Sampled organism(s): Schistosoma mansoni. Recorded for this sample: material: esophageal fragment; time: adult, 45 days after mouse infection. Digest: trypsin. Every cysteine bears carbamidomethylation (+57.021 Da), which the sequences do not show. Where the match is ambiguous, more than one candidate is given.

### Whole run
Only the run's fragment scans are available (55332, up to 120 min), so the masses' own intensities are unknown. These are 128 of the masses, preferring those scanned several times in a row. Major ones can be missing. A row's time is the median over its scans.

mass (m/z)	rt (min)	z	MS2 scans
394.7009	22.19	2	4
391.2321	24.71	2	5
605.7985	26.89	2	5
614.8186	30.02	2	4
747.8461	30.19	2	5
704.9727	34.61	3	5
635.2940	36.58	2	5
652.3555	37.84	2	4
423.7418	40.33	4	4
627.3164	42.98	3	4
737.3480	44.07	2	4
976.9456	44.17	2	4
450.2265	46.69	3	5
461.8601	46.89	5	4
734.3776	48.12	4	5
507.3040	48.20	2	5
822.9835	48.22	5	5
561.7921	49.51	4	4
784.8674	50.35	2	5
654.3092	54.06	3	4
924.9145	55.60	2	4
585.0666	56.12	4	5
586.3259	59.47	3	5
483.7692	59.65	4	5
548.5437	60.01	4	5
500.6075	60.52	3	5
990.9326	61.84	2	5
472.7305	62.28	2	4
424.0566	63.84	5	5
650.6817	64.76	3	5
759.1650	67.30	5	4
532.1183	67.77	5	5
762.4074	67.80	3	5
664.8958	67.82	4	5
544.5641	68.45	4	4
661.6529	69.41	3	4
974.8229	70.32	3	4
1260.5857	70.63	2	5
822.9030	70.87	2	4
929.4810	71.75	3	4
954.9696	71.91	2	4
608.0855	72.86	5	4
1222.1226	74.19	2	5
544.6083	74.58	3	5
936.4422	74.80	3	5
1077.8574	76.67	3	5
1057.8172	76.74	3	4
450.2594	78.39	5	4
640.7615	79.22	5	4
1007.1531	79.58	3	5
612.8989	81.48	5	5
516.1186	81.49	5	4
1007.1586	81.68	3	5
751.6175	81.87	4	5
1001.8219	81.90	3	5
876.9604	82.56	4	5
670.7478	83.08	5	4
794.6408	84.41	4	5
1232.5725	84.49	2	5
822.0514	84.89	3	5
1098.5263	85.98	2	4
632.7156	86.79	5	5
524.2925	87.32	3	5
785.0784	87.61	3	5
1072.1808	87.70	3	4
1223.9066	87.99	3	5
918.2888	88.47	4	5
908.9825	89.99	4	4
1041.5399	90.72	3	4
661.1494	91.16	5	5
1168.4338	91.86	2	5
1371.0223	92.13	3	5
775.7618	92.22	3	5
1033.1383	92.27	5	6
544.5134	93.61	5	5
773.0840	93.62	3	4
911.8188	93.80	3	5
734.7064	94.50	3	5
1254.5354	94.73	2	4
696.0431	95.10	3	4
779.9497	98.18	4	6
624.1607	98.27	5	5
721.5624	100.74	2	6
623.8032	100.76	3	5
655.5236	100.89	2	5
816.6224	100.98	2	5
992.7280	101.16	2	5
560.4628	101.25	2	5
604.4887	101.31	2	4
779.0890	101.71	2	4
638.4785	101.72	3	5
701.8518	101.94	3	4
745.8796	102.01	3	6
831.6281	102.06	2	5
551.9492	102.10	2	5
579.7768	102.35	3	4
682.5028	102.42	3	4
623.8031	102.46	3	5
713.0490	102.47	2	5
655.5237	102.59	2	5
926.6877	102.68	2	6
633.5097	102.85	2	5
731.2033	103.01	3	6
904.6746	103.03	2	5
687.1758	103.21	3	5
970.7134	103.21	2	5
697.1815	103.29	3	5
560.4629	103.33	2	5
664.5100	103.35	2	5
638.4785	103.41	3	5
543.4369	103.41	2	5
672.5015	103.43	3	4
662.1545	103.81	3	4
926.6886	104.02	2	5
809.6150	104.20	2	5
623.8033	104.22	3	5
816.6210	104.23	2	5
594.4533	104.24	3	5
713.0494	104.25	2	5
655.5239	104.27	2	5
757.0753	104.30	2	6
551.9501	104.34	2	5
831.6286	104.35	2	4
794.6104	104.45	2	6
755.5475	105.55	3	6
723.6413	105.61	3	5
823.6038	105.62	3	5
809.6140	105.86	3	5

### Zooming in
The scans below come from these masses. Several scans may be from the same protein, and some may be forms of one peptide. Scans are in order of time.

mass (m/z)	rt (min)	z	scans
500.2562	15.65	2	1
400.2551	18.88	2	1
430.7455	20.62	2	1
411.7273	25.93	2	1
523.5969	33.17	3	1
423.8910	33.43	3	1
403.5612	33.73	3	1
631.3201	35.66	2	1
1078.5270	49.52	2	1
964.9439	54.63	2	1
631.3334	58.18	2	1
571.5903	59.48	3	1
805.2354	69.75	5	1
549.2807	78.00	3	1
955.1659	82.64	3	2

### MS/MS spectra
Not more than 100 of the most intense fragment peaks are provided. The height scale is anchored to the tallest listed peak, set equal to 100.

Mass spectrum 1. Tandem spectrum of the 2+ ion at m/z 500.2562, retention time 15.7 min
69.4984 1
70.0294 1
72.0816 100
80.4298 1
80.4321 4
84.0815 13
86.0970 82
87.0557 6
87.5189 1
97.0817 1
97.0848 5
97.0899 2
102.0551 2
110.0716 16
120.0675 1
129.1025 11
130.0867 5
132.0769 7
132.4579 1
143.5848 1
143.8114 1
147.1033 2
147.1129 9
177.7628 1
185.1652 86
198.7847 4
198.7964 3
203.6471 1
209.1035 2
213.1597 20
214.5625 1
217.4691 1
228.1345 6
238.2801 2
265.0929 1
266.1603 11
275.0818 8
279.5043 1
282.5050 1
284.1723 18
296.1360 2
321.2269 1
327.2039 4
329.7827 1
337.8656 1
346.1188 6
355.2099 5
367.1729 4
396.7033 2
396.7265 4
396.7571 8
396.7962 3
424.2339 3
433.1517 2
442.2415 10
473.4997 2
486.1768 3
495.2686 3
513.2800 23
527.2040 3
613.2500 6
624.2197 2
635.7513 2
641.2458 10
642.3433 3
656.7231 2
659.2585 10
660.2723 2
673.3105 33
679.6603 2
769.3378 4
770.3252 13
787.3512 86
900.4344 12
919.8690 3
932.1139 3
Proposed sequence: VLNCASAHK
Estimated confidence: very high, 99%
Also possible: n/a
Annotated peaks:
y1	147.1129
y2	284.1723
y3	355.2099
y4	442.2415
y5	513.2800
y6	673.3105
y7	787.3512
y8	900.4344
b2	213.1597
b3	327.2039
y1-H2O	129.1025
y1-NH3	130.0867
y2-H2O	266.1603
y4-H2O	424.2339
y5-H2O	495.2686
y7-H2O	769.3378
y7-NH3	770.3252
a2	185.1652
internal AH	209.1035
internal LN	228.1345
internal NC	275.0818
internal SAH	296.1360
internal NCA	346.1188
internal ASAH	367.1729
internal NCAS	433.1517
immonium V	72.0816
immonium K-NH3	84.0815
immonium L/I	86.0970
immonium N	87.0557
immonium H	110.0716

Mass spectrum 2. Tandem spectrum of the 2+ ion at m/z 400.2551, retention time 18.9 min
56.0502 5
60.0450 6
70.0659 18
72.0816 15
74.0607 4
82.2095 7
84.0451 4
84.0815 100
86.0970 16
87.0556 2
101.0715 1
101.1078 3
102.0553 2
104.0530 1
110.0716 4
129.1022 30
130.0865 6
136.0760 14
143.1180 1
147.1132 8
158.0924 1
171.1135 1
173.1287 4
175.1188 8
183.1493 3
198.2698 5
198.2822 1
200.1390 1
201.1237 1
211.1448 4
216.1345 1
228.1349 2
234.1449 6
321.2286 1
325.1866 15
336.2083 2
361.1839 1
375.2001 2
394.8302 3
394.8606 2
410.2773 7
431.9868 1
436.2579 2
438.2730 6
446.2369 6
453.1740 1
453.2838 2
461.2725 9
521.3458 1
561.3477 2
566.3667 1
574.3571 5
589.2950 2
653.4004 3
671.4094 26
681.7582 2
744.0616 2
Proposed sequence: KPLNISK
Estimated confidence: very high, 99%
Also possible: n/a
Annotated peaks:
y1	147.1132
y2	234.1449
y4	461.2725
y5	574.3571
y6	671.4094
y6++	336.2083
b4	453.2838
b5	566.3667
b6	653.4004
y1-H2O	129.1022
y1-NH3	130.0865
y2-H2O	216.1345
b3-H2O	321.2286
b4-NH3	436.2579
a1	101.1078
internal PLN	325.1866
internal PLNI	438.2730
immonium S	60.0450
immonium P	70.0659
immonium K-NH3	84.0815
immonium L/I	86.0970
immonium N	87.0556

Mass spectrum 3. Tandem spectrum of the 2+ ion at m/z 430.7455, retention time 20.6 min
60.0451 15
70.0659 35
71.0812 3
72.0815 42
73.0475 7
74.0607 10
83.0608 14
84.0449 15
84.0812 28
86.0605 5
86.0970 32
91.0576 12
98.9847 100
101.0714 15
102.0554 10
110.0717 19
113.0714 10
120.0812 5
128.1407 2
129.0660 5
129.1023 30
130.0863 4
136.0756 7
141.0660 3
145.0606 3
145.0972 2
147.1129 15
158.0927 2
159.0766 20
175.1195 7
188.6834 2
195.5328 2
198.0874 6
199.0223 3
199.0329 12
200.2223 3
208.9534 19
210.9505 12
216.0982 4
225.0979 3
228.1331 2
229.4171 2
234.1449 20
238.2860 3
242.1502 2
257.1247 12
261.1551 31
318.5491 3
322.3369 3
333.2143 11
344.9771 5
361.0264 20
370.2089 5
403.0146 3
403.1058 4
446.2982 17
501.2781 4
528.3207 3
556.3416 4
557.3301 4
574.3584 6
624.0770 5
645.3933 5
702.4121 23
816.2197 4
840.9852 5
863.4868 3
Proposed sequence: ASGAQLVSK
Estimated confidence: very high, 99%
Also possible: n/a
Annotated peaks:
y1	147.1129
y2	234.1449
y3	333.2143
y4	446.2982
y5	574.3584
y6	645.3933
y7	702.4121
b2	159.0766
b3	216.0982
y1-H2O	129.1023
y1-NH3	130.0863
y5-H2O	556.3416
y5-NH3	557.3301
b2-H2O	141.0660
b3-H2O	198.0874
internal GAQ	257.1247
internal GAQL	370.2089
immonium S	60.0451
immonium V	72.0815
immonium Q-NH3	84.0449
immonium K-NH3	84.0812
immonium L/I	86.0970
immonium Q	101.0714

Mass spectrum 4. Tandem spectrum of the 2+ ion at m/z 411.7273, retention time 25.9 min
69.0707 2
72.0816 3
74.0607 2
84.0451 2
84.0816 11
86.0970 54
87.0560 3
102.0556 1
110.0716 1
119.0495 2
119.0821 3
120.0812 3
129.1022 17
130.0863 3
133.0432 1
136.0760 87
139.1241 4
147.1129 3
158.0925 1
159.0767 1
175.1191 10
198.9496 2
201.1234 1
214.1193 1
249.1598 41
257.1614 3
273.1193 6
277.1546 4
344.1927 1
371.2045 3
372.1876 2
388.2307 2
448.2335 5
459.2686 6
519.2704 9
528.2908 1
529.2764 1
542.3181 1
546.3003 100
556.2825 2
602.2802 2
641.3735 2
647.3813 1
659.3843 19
Proposed sequence: YLSANVR
Estimated confidence: very high, 99%
Also possible: n/a
Annotated peaks:
y1	175.1191
y3	388.2307
y4	459.2686
y5	546.3003
y6	659.3843
b2	277.1546
y1-NH3	158.0925
y2-NH3	257.1614
y3-NH3	371.2045
y5-H2O	528.2908
y5-NH3	529.2764
y6-H2O	641.3735
a2	249.1598
internal SA	159.0767
internal LS	201.1234
internal NV	214.1193
internal SAN	273.1193
internal SANV	372.1876
immonium V	72.0816
immonium L/I	86.0970
immonium N	87.0560
immonium Y	136.0760

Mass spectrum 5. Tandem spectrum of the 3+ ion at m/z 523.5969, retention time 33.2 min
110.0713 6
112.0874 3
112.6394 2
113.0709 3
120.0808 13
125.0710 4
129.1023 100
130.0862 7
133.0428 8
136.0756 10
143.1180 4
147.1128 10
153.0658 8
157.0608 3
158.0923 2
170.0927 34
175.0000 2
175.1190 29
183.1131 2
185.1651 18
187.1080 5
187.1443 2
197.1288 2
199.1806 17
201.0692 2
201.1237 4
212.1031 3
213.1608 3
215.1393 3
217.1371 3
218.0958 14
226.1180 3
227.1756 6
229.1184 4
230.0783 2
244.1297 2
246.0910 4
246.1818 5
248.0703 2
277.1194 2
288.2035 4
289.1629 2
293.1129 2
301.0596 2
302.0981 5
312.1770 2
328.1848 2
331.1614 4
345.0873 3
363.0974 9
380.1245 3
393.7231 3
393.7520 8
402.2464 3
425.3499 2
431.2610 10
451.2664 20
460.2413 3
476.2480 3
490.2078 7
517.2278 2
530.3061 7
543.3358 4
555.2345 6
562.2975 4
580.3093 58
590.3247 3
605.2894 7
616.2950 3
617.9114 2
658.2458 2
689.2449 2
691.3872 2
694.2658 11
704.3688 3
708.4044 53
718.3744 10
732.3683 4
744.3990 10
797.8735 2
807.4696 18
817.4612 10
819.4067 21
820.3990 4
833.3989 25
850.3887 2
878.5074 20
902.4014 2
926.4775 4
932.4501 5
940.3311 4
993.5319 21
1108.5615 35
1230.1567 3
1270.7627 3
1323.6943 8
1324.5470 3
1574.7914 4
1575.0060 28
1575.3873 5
Proposed sequence: NMSKDDAVKEYLR
Estimated confidence: very high, 99%
Also possible: n/a
Annotated peaks:
y1	175.1190
y2	288.2035
y3	451.2664
y4	580.3093
y5	708.4044
y6	807.4696
y7	878.5074
y8	993.5319
y9	1108.5615
y11	1323.6943
b2	246.0910
y1-NH3	158.0923
y4-H2O	562.2975
a2	218.0958
internal DDA	302.0981
internal SKD	331.1614
immonium R-NH3	112.0874
immonium Y	136.0756

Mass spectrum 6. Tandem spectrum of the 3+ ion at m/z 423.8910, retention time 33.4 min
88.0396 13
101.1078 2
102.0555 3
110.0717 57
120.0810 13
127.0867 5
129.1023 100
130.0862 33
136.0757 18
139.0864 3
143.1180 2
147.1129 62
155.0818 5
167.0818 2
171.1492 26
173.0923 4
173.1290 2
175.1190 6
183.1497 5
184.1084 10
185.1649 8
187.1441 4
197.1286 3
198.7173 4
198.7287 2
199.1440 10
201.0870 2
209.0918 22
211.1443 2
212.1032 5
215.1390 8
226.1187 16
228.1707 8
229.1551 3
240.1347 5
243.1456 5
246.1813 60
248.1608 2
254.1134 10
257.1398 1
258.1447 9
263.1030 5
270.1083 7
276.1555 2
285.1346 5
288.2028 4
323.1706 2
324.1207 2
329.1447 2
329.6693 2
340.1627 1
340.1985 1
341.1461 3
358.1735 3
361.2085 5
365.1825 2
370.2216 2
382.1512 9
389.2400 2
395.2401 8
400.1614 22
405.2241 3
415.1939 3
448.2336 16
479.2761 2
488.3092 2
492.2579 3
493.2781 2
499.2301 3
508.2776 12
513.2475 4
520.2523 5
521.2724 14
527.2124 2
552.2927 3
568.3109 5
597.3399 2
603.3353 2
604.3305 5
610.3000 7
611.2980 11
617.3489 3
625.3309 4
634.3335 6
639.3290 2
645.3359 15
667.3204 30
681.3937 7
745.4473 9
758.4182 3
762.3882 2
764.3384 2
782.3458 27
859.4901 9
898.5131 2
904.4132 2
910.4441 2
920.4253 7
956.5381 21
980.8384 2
Proposed sequence: NKDGPLHFDVK
Estimated confidence: very high, 99%
Also possible: n/a
Annotated peaks:
y1	147.1129
y2	246.1813
y3	361.2085
y4	508.2776
y5	645.3359
y5++	323.1706
y6	758.4182
b2	243.1456
b3	358.1735
b4	415.1939
b6	625.3309
b7	762.3882
y1-H2O	129.1023
y1-NH3	130.0862
y2-H2O	228.1707
y2-NH3	229.1551
y8-NH3++	448.2336
b2-NH3	226.1187
b3-H2O	340.1627
b3-NH3	341.1461
a6	597.3399
internal DGP	270.1083
internal HFD	400.1614
internal GPLH	405.2241
internal HFDV	499.2301
internal LHFD	513.2475
internal PLHFD	610.3000
immonium D	88.0396
immonium K	101.1078
immonium H	110.0717
immonium F	120.0810
Another precursor seems to contribute: VVLPNKEVIEK (3+, m/z 423.26): b2 199.1440, y2 276.1555, y3 389.2400, y4 488.3092, y5 617.3489, y6 745.4473, y7 859.4901, y8 956.5381

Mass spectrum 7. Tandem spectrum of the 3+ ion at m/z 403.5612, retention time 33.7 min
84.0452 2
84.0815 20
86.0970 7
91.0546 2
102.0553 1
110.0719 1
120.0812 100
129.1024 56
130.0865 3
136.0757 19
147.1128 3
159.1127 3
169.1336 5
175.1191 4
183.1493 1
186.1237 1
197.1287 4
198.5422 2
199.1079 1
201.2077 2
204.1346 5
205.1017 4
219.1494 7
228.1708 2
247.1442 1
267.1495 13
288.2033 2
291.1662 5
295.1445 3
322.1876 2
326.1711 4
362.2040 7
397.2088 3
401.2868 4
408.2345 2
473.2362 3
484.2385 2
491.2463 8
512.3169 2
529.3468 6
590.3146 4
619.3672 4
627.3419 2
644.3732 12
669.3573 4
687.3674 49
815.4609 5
Proposed sequence: FFVKPVEASGK
Estimated confidence: very high, 99%
Also possible: n/a
Annotated peaks:
y1	147.1128
y2	204.1346
y3	291.1662
y4	362.2040
y5	491.2463
y6	590.3146
y7	687.3674
y8	815.4609
y8++	408.2345
b2	295.1445
y1-H2O	129.1024
y1-NH3	130.0865
y2-H2O	186.1237
y5-H2O	473.2362
y7-H2O	669.3573
a2	267.1495
internal PV-CO	169.1336
internal PV	197.1287
internal FV-CO	219.1494
internal VK	228.1708
internal FV	247.1442
internal PVE	326.1711
internal PVEA	397.2088
internal PVEAS	484.2385
immonium E-H2O	84.0452
immonium K-NH3	84.0815
immonium E	102.0553
immonium F	120.0812

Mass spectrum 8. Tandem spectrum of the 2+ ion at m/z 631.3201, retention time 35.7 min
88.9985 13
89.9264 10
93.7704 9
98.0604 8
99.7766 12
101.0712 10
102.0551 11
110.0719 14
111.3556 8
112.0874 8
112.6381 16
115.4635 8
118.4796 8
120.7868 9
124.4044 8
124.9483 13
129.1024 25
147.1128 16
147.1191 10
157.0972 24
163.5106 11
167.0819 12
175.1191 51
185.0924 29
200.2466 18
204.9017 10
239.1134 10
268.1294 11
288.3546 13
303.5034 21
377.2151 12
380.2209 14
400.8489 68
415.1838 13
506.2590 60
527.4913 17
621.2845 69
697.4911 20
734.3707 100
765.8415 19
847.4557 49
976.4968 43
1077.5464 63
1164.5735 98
Proposed sequence: PSTELIDETTR
Estimated confidence: very high, 99%
Also possible: n/a
Annotated peaks:
y1	175.1191
y3	377.2151
y4	506.2590
y5	621.2845
y6	734.3707
y7	847.4557
y8	976.4968
y9	1077.5464
y10	1164.5735
b2	185.0924
b4	415.1838
b2-H2O	167.0819
b3-H2O	268.1294
a2	157.0972
immonium E	102.0551
immonium R-NH3	112.0874

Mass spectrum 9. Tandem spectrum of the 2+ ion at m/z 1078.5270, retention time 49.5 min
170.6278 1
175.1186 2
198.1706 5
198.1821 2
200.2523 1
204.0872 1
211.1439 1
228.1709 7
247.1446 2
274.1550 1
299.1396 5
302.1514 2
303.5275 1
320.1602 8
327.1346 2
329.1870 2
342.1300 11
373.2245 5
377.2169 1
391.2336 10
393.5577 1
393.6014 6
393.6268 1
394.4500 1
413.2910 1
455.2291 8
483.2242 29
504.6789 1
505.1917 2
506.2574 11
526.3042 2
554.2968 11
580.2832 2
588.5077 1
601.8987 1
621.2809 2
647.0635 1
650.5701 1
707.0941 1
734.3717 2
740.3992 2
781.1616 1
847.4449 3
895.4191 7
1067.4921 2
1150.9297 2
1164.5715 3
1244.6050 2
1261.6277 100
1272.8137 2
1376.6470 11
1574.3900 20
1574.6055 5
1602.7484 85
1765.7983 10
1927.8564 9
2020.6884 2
Relative to scan 8, the neutral mass is about 894.41 Da heavier. The peaks in common include scan 8's y1, y3, y4, y5, y6, y7 and y10.
Proposed sequence: VKYYPEDPSTELIDETTR
Estimated confidence: very high, 99%
Also possible: n/a
Annotated peaks:
y1	175.1186
y3	377.2169
y4	506.2574
y5	621.2809
y6	734.3717
y7	847.4449
y10	1164.5715
y11	1261.6277
y12	1376.6470
y14	1602.7484
y15	1765.7983
b2	228.1709
b3	391.2336
b4	554.2968
b7	895.4191
y11-NH3	1244.6050
b2-NH3	211.1439
b3-H2O	373.2245
a4	526.3042
internal YY-CO	299.1396
internal YY	327.1346
internal PED	342.1300
internal KYY	455.2291
internal YPED	505.1917

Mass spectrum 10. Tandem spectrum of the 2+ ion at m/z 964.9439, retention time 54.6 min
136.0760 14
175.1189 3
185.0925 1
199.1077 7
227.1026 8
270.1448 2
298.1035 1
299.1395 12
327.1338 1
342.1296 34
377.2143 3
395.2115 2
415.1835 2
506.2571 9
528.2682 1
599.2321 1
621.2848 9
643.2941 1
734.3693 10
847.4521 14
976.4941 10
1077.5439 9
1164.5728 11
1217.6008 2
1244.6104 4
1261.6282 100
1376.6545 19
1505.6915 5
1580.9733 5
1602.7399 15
Against scan 9, the neutral mass is about 227.17 Da lighter. Shared peaks include scan 9's y4, y5, y6, y7, y10, y11, y12 and y14. Shifted by that mass: scan 9's b4 to 327.1338 (b2 here).
Proposed sequence: YYPEDPSTELIDETTR
Estimated confidence: very high, 99%
Also possible: n/a
Annotated peaks:
y1	175.1189
y3	377.2143
y4	506.2571
y5	621.2848
y6	734.3693
y7	847.4521
y8	976.4941
y9	1077.5439
y10	1164.5728
y11	1261.6282
y12	1376.6545
y13	1505.6915
y14	1602.7399
b2	327.1338
y11-NH3	1244.6104
a2	299.1395
internal PS	185.0925
internal PE-CO	199.1077
internal PE	227.1026
internal PED	342.1296
internal PSTE	415.1835
internal PSTEL	528.2682
immonium Y	136.0760

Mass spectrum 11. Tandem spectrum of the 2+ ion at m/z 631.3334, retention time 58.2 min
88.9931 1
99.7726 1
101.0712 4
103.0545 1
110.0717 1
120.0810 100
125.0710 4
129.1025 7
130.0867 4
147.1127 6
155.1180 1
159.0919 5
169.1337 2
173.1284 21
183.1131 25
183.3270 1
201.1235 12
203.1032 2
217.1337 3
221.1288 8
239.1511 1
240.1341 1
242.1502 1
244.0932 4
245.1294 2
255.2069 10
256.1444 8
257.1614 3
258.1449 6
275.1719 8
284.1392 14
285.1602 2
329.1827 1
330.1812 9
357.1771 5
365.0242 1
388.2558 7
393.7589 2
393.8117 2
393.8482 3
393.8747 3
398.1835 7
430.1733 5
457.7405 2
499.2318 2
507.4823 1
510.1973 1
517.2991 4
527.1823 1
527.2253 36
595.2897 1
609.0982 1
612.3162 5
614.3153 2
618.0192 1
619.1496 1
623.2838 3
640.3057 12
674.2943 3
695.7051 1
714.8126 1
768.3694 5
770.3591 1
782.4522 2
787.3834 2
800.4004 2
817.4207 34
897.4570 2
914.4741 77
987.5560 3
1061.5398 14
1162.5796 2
Proposed sequence: VTFPWNEIQK
Estimated confidence: very high, 99%
Also possible: n/a
Annotated peaks:
y1	147.1127
y2	275.1719
y3	388.2558
y4	517.2991
y6	817.4207
y7	914.4741
y7++	457.7405
y8	1061.5398
y9	1162.5796
b2	201.1235
y1-H2O	129.1025
y1-NH3	130.0867
y2-H2O	257.1614
y2-NH3	258.1449
y5-NH3	614.3153
y6-NH3	800.4004
b2-H2O	183.1131
b3-H2O	330.1812
a2	173.1284
internal FP-CO	217.1337
internal IQ	242.1502
internal NE	244.0932
internal FP	245.1294
internal PW-CO	256.1444
internal PW	284.1392
internal NEI	357.1771
internal PWN	398.1835
internal WNE	430.1733
internal PWNE	527.2253
internal PWNEI	640.3057
internal PWNEIQ	768.3694
immonium Q	101.0712
immonium F	120.0810
immonium W	159.0919

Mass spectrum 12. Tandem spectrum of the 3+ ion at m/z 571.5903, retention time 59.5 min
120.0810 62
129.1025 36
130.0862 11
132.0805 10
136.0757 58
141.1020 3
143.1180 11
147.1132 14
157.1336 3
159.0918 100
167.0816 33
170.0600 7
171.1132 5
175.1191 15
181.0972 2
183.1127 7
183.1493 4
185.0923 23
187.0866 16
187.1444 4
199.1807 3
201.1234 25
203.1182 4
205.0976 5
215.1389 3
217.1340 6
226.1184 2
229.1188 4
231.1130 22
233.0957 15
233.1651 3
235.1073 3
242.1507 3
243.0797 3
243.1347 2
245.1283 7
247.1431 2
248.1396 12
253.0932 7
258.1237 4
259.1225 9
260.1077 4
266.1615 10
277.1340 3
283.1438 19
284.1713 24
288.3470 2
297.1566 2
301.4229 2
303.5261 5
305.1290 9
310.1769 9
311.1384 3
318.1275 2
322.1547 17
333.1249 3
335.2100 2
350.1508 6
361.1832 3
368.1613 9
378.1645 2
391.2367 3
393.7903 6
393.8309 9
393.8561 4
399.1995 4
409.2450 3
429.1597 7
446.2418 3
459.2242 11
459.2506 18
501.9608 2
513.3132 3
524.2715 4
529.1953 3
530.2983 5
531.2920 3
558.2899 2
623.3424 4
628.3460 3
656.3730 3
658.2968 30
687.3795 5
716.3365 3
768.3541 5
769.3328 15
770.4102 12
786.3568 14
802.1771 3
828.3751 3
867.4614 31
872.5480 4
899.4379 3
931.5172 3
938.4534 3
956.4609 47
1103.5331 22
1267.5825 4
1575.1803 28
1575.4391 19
Proposed sequence: EMWYFGLQCVDHK
Estimated confidence: very high, 99%
Also possible: n/a
Annotated peaks:
y1	147.1132
y2	284.1713
y3	399.1995
y5	658.2968
y6	786.3568
y7	899.4379
y8	956.4609
y9	1103.5331
y1-H2O	129.1025
y1-NH3	130.0862
y2-H2O	266.1615
y6-H2O	768.3541
y6-NH3	769.3328
y8-H2O	938.4534
b2-H2O	243.0797
b3-H2O	429.1597
a2	233.0957
internal GL-CO	143.1180
internal GL	171.1132
internal FG	205.0976
internal LQ	242.1507
internal DH	253.0932
internal CV	260.1077
internal YF-CO	283.1438
internal YF	311.1384
internal MW	318.1275
internal WY-CO	322.1547
internal WY	350.1508
internal YFG	368.1613
internal FGLQ	446.2418
immonium F	120.0810
immonium Y	136.0757
immonium W	159.0918

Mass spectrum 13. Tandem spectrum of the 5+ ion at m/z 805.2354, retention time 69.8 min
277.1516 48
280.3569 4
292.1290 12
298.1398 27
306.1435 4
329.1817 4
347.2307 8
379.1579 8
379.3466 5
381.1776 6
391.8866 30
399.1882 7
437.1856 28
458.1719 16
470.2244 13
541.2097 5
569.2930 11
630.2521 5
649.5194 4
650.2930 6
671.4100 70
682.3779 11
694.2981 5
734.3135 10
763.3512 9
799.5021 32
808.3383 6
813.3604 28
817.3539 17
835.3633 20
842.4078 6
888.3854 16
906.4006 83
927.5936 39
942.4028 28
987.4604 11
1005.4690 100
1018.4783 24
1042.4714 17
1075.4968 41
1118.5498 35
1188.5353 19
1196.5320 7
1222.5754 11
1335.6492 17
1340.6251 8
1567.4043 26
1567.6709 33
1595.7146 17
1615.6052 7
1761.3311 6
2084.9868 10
Proposed sequence: IYCPAETAVLLASYQYLIRNEANGPSTVKKPLNISK
Estimated confidence: high, 90%
Also possible: n/a
Annotated peaks:
y3	347.2307
y6	671.4100
y7	799.5021
y8	927.5936
b2	277.1516
b3	437.1856
b6	734.3135
b7	835.3633
b8	906.4006
b9	1005.4690
b10	1118.5498
b7-H2O	817.3539
b8-H2O	888.3854
b9-H2O	987.4604
internal YQ	292.1290
internal PAE	298.1398
internal SYQ	379.1579
internal PAET	399.1882
internal CPAE	458.1719
internal PAETA	470.2244
internal PAETAV	569.2930

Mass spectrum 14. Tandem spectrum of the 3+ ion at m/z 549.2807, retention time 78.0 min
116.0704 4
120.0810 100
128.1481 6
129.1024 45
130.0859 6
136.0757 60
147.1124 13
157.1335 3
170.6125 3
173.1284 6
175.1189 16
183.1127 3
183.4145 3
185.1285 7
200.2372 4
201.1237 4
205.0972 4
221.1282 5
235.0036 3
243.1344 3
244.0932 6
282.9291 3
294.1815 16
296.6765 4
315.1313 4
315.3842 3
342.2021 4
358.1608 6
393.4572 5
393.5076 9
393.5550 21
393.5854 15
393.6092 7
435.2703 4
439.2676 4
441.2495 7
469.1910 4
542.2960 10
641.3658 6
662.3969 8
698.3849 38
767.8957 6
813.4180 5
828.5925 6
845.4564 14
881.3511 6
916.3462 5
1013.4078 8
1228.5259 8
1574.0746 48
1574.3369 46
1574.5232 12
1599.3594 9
Proposed sequence: IAQDLEMFGVTFFK
Estimated confidence: very high, 99%
Also possible: n/a
Annotated peaks:
y1	147.1124
y2	294.1815
y3	441.2495
y3++	221.1282
y4	542.2960
y5	641.3658
y6	698.3849
y7	845.4564
b2	185.1285
y1-H2O	129.1024
y1-NH3	130.0859
a2	157.1335
internal AQD	315.1313
internal DLE	358.1608
immonium F	120.0810

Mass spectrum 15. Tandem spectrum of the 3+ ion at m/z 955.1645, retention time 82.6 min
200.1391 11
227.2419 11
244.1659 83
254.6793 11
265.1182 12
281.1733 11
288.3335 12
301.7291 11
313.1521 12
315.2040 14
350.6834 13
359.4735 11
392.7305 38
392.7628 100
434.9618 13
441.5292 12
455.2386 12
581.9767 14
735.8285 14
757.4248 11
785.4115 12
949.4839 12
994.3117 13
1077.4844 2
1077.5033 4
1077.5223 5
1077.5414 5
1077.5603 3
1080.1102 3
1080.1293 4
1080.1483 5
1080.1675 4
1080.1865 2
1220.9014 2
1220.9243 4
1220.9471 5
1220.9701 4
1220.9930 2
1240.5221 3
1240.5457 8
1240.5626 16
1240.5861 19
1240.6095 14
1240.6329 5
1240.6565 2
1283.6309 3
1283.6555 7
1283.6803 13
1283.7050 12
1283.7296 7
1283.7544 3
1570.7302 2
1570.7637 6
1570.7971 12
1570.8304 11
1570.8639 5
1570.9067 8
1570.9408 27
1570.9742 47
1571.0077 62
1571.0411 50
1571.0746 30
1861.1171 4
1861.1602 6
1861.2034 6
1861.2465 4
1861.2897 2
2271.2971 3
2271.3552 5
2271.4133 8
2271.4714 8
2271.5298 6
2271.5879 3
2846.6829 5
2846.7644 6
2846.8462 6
Proposed sequence: KTDLWLGIDALGLNIYEYDNQLAPK
Estimated confidence: high, 90%
Also possible: n/a
Annotated peaks:
y2	244.1659
y3	315.2040
y7	785.4115
y9	1077.5223
y10	1240.5861
b6	757.4248
b12	1283.7050

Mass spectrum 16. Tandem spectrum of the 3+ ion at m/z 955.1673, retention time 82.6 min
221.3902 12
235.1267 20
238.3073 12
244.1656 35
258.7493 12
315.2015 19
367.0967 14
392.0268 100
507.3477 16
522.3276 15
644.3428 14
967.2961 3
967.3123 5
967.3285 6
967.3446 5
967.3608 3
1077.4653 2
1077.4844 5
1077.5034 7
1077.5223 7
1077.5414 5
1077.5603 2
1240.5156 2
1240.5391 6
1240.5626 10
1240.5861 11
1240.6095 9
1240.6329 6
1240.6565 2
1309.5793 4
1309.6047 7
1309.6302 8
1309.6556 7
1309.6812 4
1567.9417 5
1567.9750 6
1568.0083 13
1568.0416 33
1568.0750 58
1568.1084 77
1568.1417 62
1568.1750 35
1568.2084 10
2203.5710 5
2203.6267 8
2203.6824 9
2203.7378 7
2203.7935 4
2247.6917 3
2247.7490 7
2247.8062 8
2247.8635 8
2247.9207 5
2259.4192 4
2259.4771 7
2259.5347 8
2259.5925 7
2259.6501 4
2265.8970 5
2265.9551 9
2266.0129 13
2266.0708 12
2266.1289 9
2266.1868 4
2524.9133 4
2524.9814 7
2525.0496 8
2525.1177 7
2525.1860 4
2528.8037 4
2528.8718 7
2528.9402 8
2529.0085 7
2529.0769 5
The same precursor as scan 15 and at about the same time. Recurring here: scan 15's y2, y3, y9 and y10.
Proposed sequence: KTDLWLGIDALGLNIYEYDNQLAPK
Estimated confidence: low, 60%
Also possible: something unlisted, low, 40%
Annotated peaks:
y2	244.1656
y3	315.2015
y9	1077.5223
y10	1240.5861
b5	644.3428

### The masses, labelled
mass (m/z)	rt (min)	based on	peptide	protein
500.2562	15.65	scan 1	VLNCASAHK	Putative merlin/moesin/ezrin/radixin (G4VND1)
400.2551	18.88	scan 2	KPLNISK	Putative merlin/moesin/ezrin/radixin (G4VND1)
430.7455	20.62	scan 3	ASGAQLVSK	Putative merlin/moesin/ezrin/radixin (G4VND1)
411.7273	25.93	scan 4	YLSANVR	Putative merlin/moesin/ezrin/radixin (G4VND1)
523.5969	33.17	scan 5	NMSKDDAVKEYLR	Putative merlin/moesin/ezrin/radixin (G4VND1)
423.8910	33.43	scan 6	NKDGPLHFDVK	Putative merlin/moesin/ezrin/radixin (G4VND1)
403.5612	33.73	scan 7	FFVKPVEASGK	Putative merlin/moesin/ezrin/radixin (G4VND1)
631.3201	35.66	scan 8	PSTELIDETTR	Putative merlin/moesin/ezrin/radixin (G4VND1)
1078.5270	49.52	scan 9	VKYYPEDPSTELIDETTR	Putative merlin/moesin/ezrin/radixin (G4VND1)
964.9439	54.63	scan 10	YYPEDPSTELIDETTR	Putative merlin/moesin/ezrin/radixin (G4VND1)
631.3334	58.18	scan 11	VTFPWNEIQK	Putative merlin/moesin/ezrin/radixin (G4VND1)
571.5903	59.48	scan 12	EMWYFGLQCVDHK	Putative merlin/moesin/ezrin/radixin (G4VND1)
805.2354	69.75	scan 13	IYCPAETAVLLASYQYLIRNEANGPSTVKKPLNISK	Putative merlin/moesin/ezrin/radixin (G4VND1)
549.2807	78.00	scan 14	IAQDLEMFGVTFFK	Putative merlin/moesin/ezrin/radixin (G4VND1)
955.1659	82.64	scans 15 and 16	KTDLWLGIDALGLNIYEYDNQLAPK	Putative merlin/moesin/ezrin/radixin (G4VND1)

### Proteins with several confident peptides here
- Scans 1, 2, 3, 4, 5, 6, 7, 8, 9, 10, 11, 12, 13, 14 and 15: 15 peptides of Putative merlin/moesin/ezrin/radixin (G4VND1). These scans cover residues 24-32, 41-53, 71-99, 115-157, 171-206, 212-246 and 254-264 of its 543 residues. Scan 16 may belong here too.